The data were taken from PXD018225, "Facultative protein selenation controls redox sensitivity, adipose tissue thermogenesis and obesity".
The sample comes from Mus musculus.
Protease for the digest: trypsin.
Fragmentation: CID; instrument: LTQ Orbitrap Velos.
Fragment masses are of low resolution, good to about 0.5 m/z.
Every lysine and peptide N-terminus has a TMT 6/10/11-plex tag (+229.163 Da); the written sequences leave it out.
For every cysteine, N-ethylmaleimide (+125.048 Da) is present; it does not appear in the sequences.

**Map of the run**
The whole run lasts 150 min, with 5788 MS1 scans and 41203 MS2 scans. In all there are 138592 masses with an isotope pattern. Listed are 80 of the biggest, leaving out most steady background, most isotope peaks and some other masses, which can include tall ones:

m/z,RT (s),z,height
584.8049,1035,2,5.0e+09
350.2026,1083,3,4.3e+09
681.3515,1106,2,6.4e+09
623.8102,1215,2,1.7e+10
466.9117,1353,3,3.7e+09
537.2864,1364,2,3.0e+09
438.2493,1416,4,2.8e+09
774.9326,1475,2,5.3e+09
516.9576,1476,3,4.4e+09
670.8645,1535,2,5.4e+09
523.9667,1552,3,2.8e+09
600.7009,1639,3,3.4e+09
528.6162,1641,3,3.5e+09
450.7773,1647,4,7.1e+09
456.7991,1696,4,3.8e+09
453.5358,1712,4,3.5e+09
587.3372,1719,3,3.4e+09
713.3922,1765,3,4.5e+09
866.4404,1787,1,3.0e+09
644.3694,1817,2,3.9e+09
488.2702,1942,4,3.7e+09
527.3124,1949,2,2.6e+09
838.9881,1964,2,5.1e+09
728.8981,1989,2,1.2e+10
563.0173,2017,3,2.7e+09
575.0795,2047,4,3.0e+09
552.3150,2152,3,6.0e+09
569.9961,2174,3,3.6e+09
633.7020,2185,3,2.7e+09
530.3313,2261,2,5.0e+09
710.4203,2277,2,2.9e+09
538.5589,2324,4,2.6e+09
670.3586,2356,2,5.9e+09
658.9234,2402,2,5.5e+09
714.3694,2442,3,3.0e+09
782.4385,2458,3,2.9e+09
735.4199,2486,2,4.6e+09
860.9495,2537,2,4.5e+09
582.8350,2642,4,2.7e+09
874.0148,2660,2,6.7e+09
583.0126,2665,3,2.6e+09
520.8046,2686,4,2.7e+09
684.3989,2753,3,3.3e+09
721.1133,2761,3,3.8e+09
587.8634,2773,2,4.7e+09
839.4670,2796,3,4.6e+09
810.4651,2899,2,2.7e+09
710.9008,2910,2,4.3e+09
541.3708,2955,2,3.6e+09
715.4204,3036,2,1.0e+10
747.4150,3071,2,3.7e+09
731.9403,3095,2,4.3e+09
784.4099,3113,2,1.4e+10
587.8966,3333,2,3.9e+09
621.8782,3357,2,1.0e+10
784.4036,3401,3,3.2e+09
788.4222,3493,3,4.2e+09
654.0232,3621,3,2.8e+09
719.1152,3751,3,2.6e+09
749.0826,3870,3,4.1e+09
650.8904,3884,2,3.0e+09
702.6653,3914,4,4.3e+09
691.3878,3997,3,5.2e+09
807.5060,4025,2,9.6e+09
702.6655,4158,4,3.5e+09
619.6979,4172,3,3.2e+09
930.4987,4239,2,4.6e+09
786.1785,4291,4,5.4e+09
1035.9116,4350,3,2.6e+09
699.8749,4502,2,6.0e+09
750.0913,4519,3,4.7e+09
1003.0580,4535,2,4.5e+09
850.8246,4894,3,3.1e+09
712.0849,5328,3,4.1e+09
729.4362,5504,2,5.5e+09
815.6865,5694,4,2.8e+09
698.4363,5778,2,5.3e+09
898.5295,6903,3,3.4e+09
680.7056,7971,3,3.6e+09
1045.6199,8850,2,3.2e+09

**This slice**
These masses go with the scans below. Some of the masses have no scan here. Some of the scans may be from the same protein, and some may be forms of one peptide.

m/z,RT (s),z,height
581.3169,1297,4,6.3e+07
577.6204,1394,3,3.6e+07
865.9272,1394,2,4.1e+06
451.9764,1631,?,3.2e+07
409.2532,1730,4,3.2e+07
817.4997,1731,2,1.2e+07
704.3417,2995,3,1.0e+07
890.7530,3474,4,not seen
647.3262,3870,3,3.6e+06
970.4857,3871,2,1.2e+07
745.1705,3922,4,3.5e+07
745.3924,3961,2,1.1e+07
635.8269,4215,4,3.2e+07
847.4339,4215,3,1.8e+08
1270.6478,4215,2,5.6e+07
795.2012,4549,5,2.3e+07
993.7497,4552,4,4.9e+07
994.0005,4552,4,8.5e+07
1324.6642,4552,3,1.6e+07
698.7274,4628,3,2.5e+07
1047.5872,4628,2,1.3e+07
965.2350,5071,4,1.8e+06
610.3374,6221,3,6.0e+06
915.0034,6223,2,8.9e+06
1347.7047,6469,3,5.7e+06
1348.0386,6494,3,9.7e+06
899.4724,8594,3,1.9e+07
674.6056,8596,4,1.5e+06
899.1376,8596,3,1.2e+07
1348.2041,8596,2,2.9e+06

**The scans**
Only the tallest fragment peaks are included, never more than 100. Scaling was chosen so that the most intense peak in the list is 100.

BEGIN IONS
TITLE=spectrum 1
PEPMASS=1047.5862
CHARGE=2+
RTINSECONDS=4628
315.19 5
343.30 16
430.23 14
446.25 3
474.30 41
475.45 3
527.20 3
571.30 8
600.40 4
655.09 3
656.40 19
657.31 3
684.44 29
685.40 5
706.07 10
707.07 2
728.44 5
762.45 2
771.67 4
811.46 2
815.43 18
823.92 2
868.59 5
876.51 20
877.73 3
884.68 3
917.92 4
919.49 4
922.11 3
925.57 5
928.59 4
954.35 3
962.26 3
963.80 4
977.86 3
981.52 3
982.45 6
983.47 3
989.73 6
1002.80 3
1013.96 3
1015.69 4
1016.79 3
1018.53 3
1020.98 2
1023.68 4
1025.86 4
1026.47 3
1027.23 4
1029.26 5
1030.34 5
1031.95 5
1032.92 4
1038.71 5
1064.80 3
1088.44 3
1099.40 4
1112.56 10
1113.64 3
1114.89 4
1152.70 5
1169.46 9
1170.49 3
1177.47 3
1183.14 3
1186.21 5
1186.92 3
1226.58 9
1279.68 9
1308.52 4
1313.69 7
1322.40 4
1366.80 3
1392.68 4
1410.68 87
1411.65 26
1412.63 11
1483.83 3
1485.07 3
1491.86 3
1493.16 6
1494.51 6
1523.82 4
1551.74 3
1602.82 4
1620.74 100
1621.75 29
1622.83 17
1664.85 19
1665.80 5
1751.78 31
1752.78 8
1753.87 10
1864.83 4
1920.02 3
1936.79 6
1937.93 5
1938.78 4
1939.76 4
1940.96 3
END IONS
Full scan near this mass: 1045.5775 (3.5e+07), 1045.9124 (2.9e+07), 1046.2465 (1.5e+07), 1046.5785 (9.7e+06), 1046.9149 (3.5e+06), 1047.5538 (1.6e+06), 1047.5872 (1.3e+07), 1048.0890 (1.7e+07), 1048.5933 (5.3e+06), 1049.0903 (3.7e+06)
Fragment annotation:
mz,ion
430.23,y4
600.40,y6
728.44,y7
815.43,y8
928.59,y9
1112.56,y11
1169.46,y12
1226.58,y13
1313.69,y14
1410.68,y15
706.07,y15++
762.45,y16++
1620.74,y17
1751.78,y18
876.51,y18++
343.30,b1
474.30,b2
571.30,b3
684.44,b4
868.59,b6
925.57,b7
982.45,b8
1279.68,b11
1366.80,b12
1551.74,b14
1664.85,b15
1920.02,b18
1392.68,y15-H2O
1602.82,y17-H2O
446.25,a2
656.40,a4
475.45,b2 isotope
685.40,b4 isotope
983.47,b8 isotope
1113.64,y11 isotope
1170.49,y12 isotope
1411.65,y15 isotope
1621.75,y17 isotope
1665.80,b15 isotope
1752.78,y18 isotope
Peptide call: IMPLPSGGPSISQGLPASR [99%]

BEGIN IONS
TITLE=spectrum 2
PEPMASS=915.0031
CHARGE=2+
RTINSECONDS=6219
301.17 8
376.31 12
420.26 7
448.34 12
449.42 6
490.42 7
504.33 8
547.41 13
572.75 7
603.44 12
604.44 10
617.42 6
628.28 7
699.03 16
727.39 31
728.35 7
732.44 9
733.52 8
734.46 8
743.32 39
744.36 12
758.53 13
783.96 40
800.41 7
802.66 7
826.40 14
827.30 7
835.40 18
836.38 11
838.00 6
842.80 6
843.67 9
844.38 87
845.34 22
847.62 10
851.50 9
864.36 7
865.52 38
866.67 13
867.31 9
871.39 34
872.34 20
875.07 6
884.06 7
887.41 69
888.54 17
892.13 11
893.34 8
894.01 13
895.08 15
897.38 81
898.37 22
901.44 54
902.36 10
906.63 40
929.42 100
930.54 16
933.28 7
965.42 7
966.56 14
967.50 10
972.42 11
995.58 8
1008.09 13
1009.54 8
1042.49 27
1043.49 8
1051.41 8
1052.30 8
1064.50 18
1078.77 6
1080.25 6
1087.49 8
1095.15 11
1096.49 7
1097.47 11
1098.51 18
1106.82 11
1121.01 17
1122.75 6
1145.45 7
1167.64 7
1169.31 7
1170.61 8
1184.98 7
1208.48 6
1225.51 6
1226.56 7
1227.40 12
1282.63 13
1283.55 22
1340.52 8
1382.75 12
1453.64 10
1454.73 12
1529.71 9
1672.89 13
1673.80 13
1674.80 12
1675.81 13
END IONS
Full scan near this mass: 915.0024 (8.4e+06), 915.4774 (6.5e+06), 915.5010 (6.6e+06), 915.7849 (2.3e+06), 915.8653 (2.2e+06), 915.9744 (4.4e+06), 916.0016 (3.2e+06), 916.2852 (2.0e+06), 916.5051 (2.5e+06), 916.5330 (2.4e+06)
Fragment annotation:
mz,ion
376.31,y1
490.42,y2
603.44,y3
835.40,y5
966.56,y6
1097.47,y7
1225.51,y8
1282.63,y9
301.17,b1
448.34,b2
547.41,b3
732.44,b5
1226.56,b9
1453.64,b11
420.26,a2
836.38,y5 isotope
967.50,y6 isotope
Peptide call: AFVGQMMTMLNK [90%]

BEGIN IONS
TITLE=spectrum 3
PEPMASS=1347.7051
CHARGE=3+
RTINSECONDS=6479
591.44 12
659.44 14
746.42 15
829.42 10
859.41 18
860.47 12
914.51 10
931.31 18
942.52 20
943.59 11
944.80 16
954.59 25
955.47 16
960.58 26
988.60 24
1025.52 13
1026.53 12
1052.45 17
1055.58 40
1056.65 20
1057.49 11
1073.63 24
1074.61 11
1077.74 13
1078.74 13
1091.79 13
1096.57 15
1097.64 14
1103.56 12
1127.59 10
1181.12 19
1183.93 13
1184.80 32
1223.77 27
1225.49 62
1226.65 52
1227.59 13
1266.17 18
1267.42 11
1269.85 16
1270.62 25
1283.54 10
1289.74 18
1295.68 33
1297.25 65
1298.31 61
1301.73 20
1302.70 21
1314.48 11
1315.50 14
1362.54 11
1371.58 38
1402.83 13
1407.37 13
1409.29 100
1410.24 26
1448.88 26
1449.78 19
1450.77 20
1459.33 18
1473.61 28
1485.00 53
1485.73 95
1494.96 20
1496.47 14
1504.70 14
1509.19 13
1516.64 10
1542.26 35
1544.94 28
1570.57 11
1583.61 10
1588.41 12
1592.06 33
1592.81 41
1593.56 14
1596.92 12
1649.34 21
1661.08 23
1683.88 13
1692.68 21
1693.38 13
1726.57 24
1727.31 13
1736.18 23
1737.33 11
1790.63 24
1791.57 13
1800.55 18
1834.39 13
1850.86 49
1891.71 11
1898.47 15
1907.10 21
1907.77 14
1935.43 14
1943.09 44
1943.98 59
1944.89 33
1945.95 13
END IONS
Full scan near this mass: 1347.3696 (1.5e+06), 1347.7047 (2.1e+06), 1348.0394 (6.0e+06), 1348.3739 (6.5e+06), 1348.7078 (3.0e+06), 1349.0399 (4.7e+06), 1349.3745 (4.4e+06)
Fragment annotation:
mz,ion
591.44,y3
954.59,y6
1025.52,y7
1096.57,y8
1225.49,y9
1052.45,y15++
1297.25,y19++
1485.00,y21++
1592.06,y23++
659.44,b4
746.42,b5
960.58,b7
1073.63,b8
1301.73,b9
1448.88,b10
1269.85,b18++
1473.61,b21++
942.52,b7-H2O
1055.58,b8-H2O or y23-H2O+++
943.59,b7-H2O isotope
955.47,y6 isotope
1074.61,b8 isotope
1226.65,y9 isotope
1449.78,b10 isotope
Peptide call: ITQSSLTICFPEYTGANKYDEAASYIQSK [99%]

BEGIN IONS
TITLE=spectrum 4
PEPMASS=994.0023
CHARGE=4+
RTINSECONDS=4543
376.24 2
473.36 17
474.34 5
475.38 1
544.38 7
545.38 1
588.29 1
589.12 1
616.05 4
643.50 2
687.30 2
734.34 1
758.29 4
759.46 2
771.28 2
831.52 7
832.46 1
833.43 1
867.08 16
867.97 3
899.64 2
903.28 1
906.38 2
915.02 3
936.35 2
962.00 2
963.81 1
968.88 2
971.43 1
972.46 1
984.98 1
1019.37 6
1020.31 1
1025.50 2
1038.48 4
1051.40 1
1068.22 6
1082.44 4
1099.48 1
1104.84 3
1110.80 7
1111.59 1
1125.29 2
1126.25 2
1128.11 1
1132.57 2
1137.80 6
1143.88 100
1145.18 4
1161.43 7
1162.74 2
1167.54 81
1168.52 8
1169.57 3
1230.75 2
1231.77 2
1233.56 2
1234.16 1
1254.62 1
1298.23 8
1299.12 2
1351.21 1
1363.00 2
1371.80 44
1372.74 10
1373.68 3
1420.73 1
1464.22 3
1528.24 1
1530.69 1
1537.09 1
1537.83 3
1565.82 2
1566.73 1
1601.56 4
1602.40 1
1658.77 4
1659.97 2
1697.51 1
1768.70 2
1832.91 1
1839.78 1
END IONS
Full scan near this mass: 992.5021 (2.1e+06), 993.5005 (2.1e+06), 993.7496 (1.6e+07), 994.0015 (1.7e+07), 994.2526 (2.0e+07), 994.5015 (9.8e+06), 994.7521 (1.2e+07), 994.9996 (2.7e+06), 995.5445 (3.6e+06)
Fragment annotation:
mz,ion
376.24,y1
473.36,y2
544.38,y3
643.50,y4
1230.75,y10
616.05,y10++
831.52,b11++
867.08,b12++
1038.48,b15++
1233.56,b19++
1298.23,b20++
1371.80,b21++
1601.56,b26++
1143.88,b28+++
1167.54,b29+++
474.34,y2 isotope
545.38,y3 isotope
1231.77,y10 isotope
Peptide call: DAPWTSNSSEKAPDMSSSEEFPSFGAQVAPK as its M+1 isotope [98%]

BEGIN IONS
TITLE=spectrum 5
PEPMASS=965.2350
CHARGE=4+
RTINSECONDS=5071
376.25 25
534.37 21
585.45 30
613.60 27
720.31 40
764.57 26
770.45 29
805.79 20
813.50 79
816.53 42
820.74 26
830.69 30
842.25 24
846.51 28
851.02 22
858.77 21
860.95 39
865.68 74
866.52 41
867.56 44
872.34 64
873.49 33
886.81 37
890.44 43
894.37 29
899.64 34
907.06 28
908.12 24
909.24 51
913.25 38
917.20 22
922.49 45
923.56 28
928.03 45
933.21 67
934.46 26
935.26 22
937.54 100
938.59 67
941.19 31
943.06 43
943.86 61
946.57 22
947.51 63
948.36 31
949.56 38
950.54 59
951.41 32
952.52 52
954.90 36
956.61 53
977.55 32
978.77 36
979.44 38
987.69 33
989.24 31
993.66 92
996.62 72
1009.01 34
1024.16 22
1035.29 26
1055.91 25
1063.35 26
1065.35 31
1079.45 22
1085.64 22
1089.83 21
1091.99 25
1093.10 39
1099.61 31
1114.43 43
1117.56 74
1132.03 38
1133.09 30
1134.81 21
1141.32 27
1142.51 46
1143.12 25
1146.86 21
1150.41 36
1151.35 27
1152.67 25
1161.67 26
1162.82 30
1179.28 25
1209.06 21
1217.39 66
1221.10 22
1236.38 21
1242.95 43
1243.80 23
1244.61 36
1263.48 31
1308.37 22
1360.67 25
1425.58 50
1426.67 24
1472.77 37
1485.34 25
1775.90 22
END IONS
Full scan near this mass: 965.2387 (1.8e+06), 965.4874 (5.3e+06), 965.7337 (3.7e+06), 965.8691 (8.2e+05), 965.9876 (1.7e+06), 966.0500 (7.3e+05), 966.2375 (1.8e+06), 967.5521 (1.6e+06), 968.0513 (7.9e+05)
Fragment annotation:
mz,ion
376.25,y1
534.37,y3
872.34,y6
1085.64,y8
1142.51,y9
987.69,y18++
1217.39,y22++
909.24,b7
1425.58,b12
993.66,b17++
1114.43,b20++
1308.37,b24++
873.49,y6 isotope
1426.67,b12 isotope
Peptide call: MGMTGTTSPFGQPFSQTGGQQMGATGVNPQLASK [90%]

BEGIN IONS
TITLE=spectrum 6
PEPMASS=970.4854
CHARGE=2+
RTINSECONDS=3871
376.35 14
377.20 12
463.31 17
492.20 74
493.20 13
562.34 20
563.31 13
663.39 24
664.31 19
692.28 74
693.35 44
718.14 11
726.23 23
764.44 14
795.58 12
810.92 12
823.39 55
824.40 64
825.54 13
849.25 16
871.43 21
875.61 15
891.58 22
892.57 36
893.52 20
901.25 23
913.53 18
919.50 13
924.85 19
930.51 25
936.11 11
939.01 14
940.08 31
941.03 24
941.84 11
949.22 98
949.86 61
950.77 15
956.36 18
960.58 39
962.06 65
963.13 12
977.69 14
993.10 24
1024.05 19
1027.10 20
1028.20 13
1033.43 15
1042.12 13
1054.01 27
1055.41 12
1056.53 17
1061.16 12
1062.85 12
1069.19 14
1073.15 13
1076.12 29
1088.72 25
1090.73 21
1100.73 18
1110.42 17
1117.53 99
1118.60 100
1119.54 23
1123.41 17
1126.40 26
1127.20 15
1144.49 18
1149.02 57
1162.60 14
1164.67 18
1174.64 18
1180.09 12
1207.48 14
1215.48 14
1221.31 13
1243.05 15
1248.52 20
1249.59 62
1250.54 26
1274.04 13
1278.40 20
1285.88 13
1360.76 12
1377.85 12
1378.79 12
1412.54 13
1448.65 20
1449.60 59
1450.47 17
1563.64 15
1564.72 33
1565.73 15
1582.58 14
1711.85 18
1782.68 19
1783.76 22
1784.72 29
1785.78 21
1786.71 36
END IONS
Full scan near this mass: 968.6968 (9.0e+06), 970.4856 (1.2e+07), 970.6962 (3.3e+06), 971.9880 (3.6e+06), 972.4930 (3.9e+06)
Fragment annotation:
mz,ion
376.35,y1
463.31,y2
562.34,y3
663.39,y4
1117.53,y7
1248.52,y8
1448.65,y10
1563.64,y11
377.20,b1
492.20,b2
563.31,b3
692.28,b4
823.39,b5
1564.72,b11
493.20,b2 isotope
1565.73,b11 isotope
Peptide call: FDAEMPCETVSK [99%]

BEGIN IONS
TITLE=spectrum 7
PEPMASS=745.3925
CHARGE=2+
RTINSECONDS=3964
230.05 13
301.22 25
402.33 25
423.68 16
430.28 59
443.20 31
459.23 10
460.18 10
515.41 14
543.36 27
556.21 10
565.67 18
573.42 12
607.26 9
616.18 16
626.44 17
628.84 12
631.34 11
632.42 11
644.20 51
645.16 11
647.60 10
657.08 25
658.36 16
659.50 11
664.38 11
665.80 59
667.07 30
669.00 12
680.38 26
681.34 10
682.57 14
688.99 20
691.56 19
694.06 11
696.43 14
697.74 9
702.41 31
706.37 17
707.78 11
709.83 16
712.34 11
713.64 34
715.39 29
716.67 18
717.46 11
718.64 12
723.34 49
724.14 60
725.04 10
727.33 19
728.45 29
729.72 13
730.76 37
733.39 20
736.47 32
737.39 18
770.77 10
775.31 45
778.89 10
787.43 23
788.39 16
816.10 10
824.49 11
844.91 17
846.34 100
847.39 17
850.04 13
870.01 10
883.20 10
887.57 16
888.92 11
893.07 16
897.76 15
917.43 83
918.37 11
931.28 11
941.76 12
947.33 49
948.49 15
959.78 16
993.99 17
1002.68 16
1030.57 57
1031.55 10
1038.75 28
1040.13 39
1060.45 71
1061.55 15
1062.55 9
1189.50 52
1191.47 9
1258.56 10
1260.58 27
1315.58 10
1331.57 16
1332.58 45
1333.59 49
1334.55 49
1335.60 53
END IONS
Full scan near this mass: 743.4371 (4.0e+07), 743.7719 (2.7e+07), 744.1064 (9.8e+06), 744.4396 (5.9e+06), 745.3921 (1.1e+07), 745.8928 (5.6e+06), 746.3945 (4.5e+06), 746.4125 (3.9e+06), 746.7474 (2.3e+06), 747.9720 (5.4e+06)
Fragment annotation:
mz,ion
460.18,y3
644.20,y5
715.39,y6
846.34,y7
423.68,y7++
947.33,y8
1060.45,y9
1189.50,y10
301.22,b1
430.28,b2
543.36,b3
775.31,b5
917.43,b7
1030.57,b8
1258.56,b9
1315.58,b10
556.21,y4-NH3
736.47,parent-H2O++
645.16,y5 isotope
847.39,y7 isotope
918.37,b7 isotope
948.49,y8 isotope
1031.55,b8 isotope
1061.55,y9 isotope
Peptide call: AELTMAALCGR [99%]

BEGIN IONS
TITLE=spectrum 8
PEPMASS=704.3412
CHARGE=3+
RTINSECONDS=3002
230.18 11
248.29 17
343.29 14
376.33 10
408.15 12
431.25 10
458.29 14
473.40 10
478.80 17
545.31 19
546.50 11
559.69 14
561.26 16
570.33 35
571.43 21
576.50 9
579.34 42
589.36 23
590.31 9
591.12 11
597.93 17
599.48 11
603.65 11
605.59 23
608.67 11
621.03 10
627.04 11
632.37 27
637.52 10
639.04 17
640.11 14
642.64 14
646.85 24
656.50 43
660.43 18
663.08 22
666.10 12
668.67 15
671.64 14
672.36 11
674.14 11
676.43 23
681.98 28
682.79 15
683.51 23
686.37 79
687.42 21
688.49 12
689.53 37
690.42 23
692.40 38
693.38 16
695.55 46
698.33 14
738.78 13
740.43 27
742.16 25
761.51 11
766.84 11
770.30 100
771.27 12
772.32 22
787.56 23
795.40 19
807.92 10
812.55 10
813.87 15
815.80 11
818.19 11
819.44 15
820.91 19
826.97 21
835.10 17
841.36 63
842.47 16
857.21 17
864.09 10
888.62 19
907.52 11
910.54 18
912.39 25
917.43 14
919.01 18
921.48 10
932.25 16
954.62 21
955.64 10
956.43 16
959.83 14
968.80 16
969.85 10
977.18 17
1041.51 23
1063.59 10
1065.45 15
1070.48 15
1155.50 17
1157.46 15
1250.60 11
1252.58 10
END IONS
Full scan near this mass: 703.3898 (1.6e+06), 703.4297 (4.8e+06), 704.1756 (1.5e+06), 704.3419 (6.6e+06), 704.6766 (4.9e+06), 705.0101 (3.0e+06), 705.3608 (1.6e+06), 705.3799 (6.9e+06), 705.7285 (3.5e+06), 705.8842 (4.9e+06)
Fragment annotation:
mz,ion
740.43,y5
841.36,y6
1041.51,y8
1155.50,y9
671.64,y10++
545.31,b2
770.30,b4
956.43,b5
1070.48,b6
1157.46,b7
579.34,b7++
686.37,b9++
570.33,b7-H2O++
771.27,b4 isotope
842.47,y6 isotope
Peptide call: SCPQWNSLTTCHVR [99%]

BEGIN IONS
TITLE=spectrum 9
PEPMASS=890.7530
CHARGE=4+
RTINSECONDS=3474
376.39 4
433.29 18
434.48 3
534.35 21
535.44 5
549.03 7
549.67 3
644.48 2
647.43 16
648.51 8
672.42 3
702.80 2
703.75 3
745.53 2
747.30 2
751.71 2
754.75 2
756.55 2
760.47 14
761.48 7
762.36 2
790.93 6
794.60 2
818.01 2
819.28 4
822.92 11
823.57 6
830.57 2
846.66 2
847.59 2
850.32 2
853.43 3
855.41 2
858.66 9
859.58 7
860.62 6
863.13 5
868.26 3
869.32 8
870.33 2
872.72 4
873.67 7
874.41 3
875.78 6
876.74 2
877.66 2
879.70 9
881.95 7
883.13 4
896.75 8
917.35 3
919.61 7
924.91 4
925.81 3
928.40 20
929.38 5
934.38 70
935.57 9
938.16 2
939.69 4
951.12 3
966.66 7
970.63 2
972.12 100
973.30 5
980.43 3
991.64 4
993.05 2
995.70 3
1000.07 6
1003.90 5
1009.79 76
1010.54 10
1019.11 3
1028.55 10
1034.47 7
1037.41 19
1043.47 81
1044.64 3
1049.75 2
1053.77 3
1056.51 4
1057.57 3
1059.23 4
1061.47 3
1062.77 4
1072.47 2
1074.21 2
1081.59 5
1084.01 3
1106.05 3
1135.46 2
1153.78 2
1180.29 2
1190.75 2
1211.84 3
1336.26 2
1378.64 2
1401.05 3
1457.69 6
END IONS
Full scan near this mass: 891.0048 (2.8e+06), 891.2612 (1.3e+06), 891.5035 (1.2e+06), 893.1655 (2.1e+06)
Fragment annotation:
mz,ion
433.29,y2
534.35,y3
647.43,y4
760.47,y5
873.67,y6
1190.75,y9
853.43,y14++
822.92,b10++
879.70,b11++
1028.55,b14++
896.75,b20+++
934.38,b21+++
972.12,b22+++
1009.79,b23+++
1043.47,b24+++
928.40,b12++ or b21-H2O+++
434.48,y2 isotope
535.44,y3 isotope
648.51,y4 isotope
761.48,y5 isotope
Peptide call: IREESNTKIDLPAENSNSETIIITGK [99%]

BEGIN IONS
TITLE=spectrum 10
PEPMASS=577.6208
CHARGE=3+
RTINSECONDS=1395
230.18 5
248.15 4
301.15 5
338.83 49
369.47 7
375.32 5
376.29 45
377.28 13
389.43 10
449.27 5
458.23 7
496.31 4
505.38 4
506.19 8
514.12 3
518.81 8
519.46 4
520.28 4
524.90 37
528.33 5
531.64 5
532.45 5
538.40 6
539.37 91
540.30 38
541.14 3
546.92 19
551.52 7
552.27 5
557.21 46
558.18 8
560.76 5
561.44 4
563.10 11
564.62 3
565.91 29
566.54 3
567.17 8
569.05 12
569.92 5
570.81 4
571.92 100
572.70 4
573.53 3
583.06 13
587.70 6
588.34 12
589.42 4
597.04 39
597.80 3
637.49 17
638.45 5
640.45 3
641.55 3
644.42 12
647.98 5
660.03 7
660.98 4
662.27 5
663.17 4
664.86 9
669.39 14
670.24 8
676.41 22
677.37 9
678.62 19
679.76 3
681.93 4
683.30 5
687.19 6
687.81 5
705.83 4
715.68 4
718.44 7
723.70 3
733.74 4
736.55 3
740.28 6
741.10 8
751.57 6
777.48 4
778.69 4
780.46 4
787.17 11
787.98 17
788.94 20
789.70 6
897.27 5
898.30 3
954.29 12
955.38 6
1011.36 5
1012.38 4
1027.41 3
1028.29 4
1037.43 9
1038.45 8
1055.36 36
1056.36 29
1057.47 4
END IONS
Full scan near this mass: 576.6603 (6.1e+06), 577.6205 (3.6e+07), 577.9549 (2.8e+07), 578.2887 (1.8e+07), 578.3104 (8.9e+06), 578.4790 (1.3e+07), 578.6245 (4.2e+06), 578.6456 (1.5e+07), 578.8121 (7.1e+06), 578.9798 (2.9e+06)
Fragment annotation:
mz,ion
376.29,y1
539.37,y2
676.41,y3
338.83,y3++
777.48,y4
389.43,y4++
637.49,y8++
458.23,b1
954.29,b5
1055.36,b6
597.04,b7++
678.62,b8++
1037.43,b6-H2O
669.39,b3 or b8-H2O++
571.92,parent-H2O+++
377.28,y1 isotope
540.30,y2 isotope
677.37,y3 isotope
955.38,b5 isotope
1056.36,b6 isotope
Peptide call: CPNCGTHYK [99%]

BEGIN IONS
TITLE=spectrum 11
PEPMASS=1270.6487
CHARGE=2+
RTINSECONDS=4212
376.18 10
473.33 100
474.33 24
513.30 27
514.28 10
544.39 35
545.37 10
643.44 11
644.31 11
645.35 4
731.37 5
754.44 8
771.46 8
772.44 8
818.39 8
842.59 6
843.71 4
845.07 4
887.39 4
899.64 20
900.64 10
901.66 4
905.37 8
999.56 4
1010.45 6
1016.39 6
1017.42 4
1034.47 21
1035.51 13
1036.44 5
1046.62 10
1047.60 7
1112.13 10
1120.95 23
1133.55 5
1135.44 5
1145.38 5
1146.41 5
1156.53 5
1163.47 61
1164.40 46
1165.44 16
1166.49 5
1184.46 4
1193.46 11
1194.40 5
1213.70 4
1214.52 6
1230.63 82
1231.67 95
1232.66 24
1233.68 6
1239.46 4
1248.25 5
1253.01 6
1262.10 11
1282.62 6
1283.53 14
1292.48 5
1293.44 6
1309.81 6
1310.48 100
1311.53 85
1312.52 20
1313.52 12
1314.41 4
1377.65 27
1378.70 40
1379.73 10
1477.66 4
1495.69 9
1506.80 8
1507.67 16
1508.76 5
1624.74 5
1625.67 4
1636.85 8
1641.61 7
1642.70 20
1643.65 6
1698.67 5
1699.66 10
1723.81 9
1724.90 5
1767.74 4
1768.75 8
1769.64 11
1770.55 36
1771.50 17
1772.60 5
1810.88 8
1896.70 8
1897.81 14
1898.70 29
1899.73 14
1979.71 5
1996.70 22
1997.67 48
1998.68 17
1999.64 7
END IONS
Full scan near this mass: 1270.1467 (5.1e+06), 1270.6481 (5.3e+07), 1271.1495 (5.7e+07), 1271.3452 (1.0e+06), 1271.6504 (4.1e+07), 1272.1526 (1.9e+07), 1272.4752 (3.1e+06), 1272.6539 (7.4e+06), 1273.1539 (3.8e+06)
Fragment annotation:
mz,ion
376.18,y1
473.33,y2
544.39,y3
643.44,y4
771.46,y5
842.59,y6
899.64,y7
1046.62,y8
1133.55,y9
1230.63,y10
1377.65,y11
1506.80,y12
1120.95,y19++
513.30,b3
731.37,b5
818.39,b6
905.37,b7
1034.47,b8
1163.47,b9
1310.48,b10
1641.61,b13
1698.67,b14
1769.64,b15
1897.81,b16
1996.70,b17
1213.70,y10-NH3
887.39,b7-H2O
1016.39,b8-H2O
1145.38,b9-H2O
1292.48,b10-H2O
1135.44,a9
1282.62,a10
474.33,y2 isotope
514.28,b3 isotope
545.37,y3 isotope
843.71,y6 isotope
900.64,y7 isotope
1017.42,b8-H2O isotope
1035.51,b8 isotope
1047.60,y8 isotope
1164.40,b9 isotope
1311.53,b10 isotope
Peptide call: APDMSSSEEFPSFGAQVAPK [99%]

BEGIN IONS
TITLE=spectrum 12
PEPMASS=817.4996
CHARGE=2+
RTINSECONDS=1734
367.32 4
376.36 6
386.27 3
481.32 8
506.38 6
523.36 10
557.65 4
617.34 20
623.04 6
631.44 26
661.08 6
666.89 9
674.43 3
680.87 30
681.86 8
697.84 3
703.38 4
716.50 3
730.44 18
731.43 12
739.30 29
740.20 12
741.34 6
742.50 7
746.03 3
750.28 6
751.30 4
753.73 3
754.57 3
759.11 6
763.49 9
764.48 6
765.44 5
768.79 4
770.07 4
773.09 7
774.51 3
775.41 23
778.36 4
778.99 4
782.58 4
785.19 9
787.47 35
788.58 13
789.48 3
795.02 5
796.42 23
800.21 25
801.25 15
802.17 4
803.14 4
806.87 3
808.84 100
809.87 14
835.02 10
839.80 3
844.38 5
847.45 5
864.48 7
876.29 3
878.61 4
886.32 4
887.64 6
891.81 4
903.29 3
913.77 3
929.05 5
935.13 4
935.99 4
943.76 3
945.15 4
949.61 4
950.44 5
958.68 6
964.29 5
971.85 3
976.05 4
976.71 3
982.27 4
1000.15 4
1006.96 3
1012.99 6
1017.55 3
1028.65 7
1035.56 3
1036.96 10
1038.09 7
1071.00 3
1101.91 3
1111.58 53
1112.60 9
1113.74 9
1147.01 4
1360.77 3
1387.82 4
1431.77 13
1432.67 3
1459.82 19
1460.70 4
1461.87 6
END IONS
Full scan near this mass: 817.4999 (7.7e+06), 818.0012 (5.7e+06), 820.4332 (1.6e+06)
Fragment annotation:
mz,ion
617.34,y5
674.43,y6
787.47,y7
1111.58,y10
367.32,b1
523.36,b2
847.45,b5
1017.55,b7
631.44,b9++
1360.77,b10
680.87,b10++
1459.82,b11
730.44,b11++
716.50,b4-NH3
808.84,parent-H2O++
788.58,y7 isotope
1112.60,y10 isotope
1460.70,b11 isotope
Peptide call: HRPLNLGPFVVR [99%]

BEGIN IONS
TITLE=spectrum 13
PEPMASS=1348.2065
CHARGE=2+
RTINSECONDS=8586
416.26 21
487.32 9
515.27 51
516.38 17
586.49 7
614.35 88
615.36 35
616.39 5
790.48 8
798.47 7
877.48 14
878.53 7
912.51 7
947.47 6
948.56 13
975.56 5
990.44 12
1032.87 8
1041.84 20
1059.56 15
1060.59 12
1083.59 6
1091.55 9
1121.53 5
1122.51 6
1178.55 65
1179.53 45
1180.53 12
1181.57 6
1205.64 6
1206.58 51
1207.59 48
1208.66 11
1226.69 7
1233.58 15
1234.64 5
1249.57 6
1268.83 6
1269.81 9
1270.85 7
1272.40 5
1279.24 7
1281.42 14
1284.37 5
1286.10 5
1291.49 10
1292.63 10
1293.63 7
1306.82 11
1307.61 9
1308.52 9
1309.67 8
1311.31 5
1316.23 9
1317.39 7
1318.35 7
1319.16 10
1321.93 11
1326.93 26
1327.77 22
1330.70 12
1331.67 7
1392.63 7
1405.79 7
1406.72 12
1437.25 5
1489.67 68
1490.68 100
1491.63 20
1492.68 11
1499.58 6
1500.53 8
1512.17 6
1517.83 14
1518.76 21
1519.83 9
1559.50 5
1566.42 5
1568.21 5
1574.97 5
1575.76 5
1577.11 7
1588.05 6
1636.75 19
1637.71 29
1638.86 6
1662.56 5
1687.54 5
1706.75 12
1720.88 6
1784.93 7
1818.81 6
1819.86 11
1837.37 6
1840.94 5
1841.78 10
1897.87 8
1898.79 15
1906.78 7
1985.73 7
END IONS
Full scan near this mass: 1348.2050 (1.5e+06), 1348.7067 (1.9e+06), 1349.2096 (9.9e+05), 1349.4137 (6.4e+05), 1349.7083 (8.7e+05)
Fragment annotation:
mz,ion
790.48,y4
877.48,y5
990.44,y6
1121.53,y7
1178.55,y8
1291.49,y9
1392.63,y10
1489.67,y11
1636.75,y12
1840.94,y14
1897.87,y15
1041.84,y17++
416.26,b2
515.27,b3
614.35,b4
798.47,b6
912.51,b8
1059.56,b9
1206.58,b10
1517.83,b13
1574.97,b14
1818.81,b16
586.49,a4
487.32,a3 or y2-H2O
516.38,b3 isotope
615.36,b4 isotope
878.53,y5 isotope
1060.59,b9 isotope
1179.53,y8 isotope
1207.59,b10 isotope
1292.63,y9 isotope
Peptide call: DAVVPSGGFFPTIGMLSCGEK [99%]

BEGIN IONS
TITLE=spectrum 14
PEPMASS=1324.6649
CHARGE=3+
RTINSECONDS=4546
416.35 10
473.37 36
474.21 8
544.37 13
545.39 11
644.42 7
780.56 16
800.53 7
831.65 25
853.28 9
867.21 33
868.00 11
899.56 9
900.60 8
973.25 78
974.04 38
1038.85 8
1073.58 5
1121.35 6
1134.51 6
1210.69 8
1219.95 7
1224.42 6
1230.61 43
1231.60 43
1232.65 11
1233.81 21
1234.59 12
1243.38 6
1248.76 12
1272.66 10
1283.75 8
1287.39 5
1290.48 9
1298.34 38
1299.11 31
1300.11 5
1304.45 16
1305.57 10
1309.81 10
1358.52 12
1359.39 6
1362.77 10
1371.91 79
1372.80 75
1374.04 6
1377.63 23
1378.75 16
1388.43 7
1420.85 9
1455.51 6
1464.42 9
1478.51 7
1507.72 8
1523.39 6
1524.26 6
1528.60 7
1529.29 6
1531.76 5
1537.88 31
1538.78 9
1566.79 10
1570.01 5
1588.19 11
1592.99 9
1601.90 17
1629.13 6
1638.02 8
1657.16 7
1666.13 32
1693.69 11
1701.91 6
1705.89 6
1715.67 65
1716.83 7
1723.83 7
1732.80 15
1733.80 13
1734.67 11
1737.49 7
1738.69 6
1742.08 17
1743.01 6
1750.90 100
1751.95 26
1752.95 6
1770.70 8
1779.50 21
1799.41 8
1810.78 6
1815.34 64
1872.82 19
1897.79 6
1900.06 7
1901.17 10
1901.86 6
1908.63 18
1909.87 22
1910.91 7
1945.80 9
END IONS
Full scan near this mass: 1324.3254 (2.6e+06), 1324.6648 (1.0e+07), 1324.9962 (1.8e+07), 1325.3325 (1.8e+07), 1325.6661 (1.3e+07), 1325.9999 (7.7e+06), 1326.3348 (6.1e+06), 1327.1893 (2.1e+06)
Relative to scan 11, the neutral mass is about 1431.69 Da heavier. Shared peaks include scan 11's y2, y3, y7, y10 and y11.
Fragment annotation:
mz,ion
473.37,y2
544.37,y3
899.56,y7
1230.61,y10
1377.63,y11
416.35,b2
800.53,b5
1304.45,b10
831.65,b11++
1732.80,b12
867.21,b12++
973.25,b14++
1233.81,b19++
1298.34,b20++
1371.91,b21++
1362.77,b21-H2O++
474.21,y2 isotope
1305.57,b10 isotope
1378.75,y11 isotope
1733.80,b12 isotope
Peptide call: DAPWTSNSSEKAPDMSSSEEFPSFGAQVAPK [90%]

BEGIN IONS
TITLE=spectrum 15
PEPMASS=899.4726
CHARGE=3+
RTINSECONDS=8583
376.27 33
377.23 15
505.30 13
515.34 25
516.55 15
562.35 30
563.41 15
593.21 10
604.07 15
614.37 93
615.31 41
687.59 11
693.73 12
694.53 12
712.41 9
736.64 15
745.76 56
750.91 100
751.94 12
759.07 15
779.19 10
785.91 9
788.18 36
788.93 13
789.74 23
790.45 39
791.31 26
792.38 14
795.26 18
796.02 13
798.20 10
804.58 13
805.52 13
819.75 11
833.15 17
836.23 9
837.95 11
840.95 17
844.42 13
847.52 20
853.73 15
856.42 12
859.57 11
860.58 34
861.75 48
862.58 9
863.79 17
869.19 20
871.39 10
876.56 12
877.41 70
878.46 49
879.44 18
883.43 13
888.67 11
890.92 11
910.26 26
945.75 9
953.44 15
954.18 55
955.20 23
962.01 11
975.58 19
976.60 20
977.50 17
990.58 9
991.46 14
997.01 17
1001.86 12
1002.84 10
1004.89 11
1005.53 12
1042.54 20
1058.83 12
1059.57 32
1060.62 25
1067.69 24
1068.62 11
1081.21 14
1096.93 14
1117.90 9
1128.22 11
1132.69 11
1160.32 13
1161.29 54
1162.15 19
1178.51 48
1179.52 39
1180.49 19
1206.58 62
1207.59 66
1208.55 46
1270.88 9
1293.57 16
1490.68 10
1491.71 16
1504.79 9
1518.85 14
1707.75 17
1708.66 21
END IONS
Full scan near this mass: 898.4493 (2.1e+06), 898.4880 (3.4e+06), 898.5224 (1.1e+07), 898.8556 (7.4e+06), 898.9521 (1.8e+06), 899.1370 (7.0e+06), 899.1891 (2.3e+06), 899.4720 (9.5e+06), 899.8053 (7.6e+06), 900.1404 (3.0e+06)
Fragment annotation:
mz,ion
376.27,y1
505.30,y2
562.35,y3
790.45,y4
877.41,y5
990.58,y6
1178.51,y8
745.76,y11++
515.34,b3
614.37,b4
1059.57,b9
1206.58,b10
604.07,b10++
788.18,b14++
853.73,b15++
910.26,b16++
953.44,b17++
1067.69,b18++
844.42,b15-H2O++
615.31,b4 isotope
878.46,y5 isotope
1060.62,b9 isotope
1179.52,y8 isotope
Peptide call: DAVVPSGGFFPTIGMLSCGEK as its M+1 isotope [99%]

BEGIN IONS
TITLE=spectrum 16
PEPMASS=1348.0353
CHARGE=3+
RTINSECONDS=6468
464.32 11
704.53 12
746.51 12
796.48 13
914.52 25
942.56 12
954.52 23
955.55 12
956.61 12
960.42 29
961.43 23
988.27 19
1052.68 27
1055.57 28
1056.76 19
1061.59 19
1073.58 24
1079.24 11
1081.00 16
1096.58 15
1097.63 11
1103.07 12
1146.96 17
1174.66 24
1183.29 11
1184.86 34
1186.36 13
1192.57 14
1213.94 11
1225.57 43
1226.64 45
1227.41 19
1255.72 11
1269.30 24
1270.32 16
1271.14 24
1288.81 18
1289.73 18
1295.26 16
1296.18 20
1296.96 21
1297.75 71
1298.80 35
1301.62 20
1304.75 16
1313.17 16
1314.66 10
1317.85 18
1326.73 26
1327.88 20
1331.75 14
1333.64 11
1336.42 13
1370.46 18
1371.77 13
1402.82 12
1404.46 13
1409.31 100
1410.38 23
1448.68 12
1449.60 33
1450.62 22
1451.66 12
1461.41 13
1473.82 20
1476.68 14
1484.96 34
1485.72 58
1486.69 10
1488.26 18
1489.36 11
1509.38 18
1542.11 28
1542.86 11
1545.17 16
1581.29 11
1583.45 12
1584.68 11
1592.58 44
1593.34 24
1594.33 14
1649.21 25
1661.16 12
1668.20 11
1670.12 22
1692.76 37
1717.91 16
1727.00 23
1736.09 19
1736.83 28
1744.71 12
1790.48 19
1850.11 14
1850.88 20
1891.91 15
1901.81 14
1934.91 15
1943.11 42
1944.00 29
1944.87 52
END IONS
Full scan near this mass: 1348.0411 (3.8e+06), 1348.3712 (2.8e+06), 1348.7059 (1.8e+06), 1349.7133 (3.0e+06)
Against scan 3, the neutral mass is about 0.99 Da heavier. Recurring here: scan 3's b9, b10, b21++, y6, y8, y9, y15++ and y21++.
Fragment annotation:
mz,ion
704.53,y4
954.52,y6
1096.58,y8
1225.57,y9
1052.68,y15++
1103.07,y16++
1184.86,y17++
1297.75,y19++
1484.96,y21++
1542.11,y22++
1592.58,y23++
1649.21,y24++
1692.76,y25++
1736.09,y26++
1850.88,y28++
746.51,b5
960.42,b7
1073.58,b8
1301.62,b9
1448.68,b10
1409.31,b20++
1473.82,b21++
1509.38,b22++
1670.12,b25++
1790.48,b27++
942.56,b7-H2O
1055.57,b8-H2O
955.55,y6 isotope
1056.76,b8-H2O isotope
1097.63,y8 isotope
Peptide call: ITQSSLTICFPEYTGAN(+0.98)KYDEAASYIQSK [85%]

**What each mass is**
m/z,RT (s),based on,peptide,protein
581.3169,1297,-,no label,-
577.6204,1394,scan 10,CPNCGTHYK,Cox5b
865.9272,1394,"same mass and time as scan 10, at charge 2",CPNCGTHYK,Cox5b
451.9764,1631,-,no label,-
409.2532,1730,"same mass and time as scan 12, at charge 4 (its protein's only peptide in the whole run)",HRPLNLGPFVVR,Mrpl1 (rests on one peptide)
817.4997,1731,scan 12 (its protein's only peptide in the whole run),HRPLNLGPFVVR,Mrpl1 (rests on one peptide)
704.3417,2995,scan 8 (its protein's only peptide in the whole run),SCPQWNSLTTCHVR,Dram1 (rests on one peptide)
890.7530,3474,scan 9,IREESNTKIDLPAENSNSETIIITGK,Hdlbp
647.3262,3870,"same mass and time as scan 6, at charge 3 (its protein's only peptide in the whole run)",FDAEMPCETVSK,Kif16b (rests on one peptide)
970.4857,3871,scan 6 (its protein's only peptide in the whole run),FDAEMPCETVSK,Kif16b (rests on one peptide)
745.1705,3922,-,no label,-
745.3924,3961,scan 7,AELTMAALCGR,Mon2
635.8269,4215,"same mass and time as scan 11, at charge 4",APDMSSSEEFPSFGAQVAPK,Hdlbp
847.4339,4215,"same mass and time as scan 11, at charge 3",APDMSSSEEFPSFGAQVAPK,Hdlbp
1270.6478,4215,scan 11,APDMSSSEEFPSFGAQVAPK,Hdlbp
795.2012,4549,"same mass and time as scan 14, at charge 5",DAPWTSNSSEKAPDMSSSEEFPSFGAQVAPK,Hdlbp
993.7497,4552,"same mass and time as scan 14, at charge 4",DAPWTSNSSEKAPDMSSSEEFPSFGAQVAPK,Hdlbp
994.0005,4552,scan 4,DAPWTSNSSEKAPDMSSSEEFPSFGAQVAPK as its M+1 isotope,Hdlbp
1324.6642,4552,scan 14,DAPWTSNSSEKAPDMSSSEEFPSFGAQVAPK,Hdlbp
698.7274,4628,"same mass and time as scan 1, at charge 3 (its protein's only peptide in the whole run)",IMPLPSGGPSISQGLPASR,Ncor1 (rests on one peptide)
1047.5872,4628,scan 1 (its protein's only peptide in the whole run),IMPLPSGGPSISQGLPASR,Ncor1 (rests on one peptide)
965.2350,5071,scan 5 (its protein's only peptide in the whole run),MGMTGTTSPFGQPFSQTGGQQMGATGVNPQLASK,Crebbp (rests on one peptide)
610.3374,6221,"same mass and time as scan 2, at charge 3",AFVGQMMTMLNK,Mon2
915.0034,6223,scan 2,AFVGQMMTMLNK,Mon2
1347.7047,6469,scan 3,ITQSSLTICFPEYTGANKYDEAASYIQSK,Gnai2
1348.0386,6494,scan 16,ITQSSLTICFPEYTGAN(+0.98)KYDEAASYIQSK,Gnai2
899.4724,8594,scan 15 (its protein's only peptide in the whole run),DAVVPSGGFFPTIGMLSCGEK as its M+1 isotope,Spryd3 (rests on one peptide)
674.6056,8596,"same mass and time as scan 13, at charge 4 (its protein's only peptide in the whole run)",DAVVPSGGFFPTIGMLSCGEK,Spryd3 (rests on one peptide)
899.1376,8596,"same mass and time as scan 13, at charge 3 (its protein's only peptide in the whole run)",DAVVPSGGFFPTIGMLSCGEK,Spryd3 (rests on one peptide)
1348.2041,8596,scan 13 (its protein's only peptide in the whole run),DAVVPSGGFFPTIGMLSCGEK,Spryd3 (rests on one peptide)

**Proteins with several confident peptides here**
- Scans 2 and 7: 2 peptides of Protein MON2 homolog (Mon2, Q80TL7). These scans cover residues 581-591 and 1542-1553 of its 1715 residues.
- Scans 4, 9, 11 and 14: 3 peptides of Vigilin (Hdlbp, Q8VDJ3). These scans cover residues 607-632 and 1230-1260 of its 1268 residues.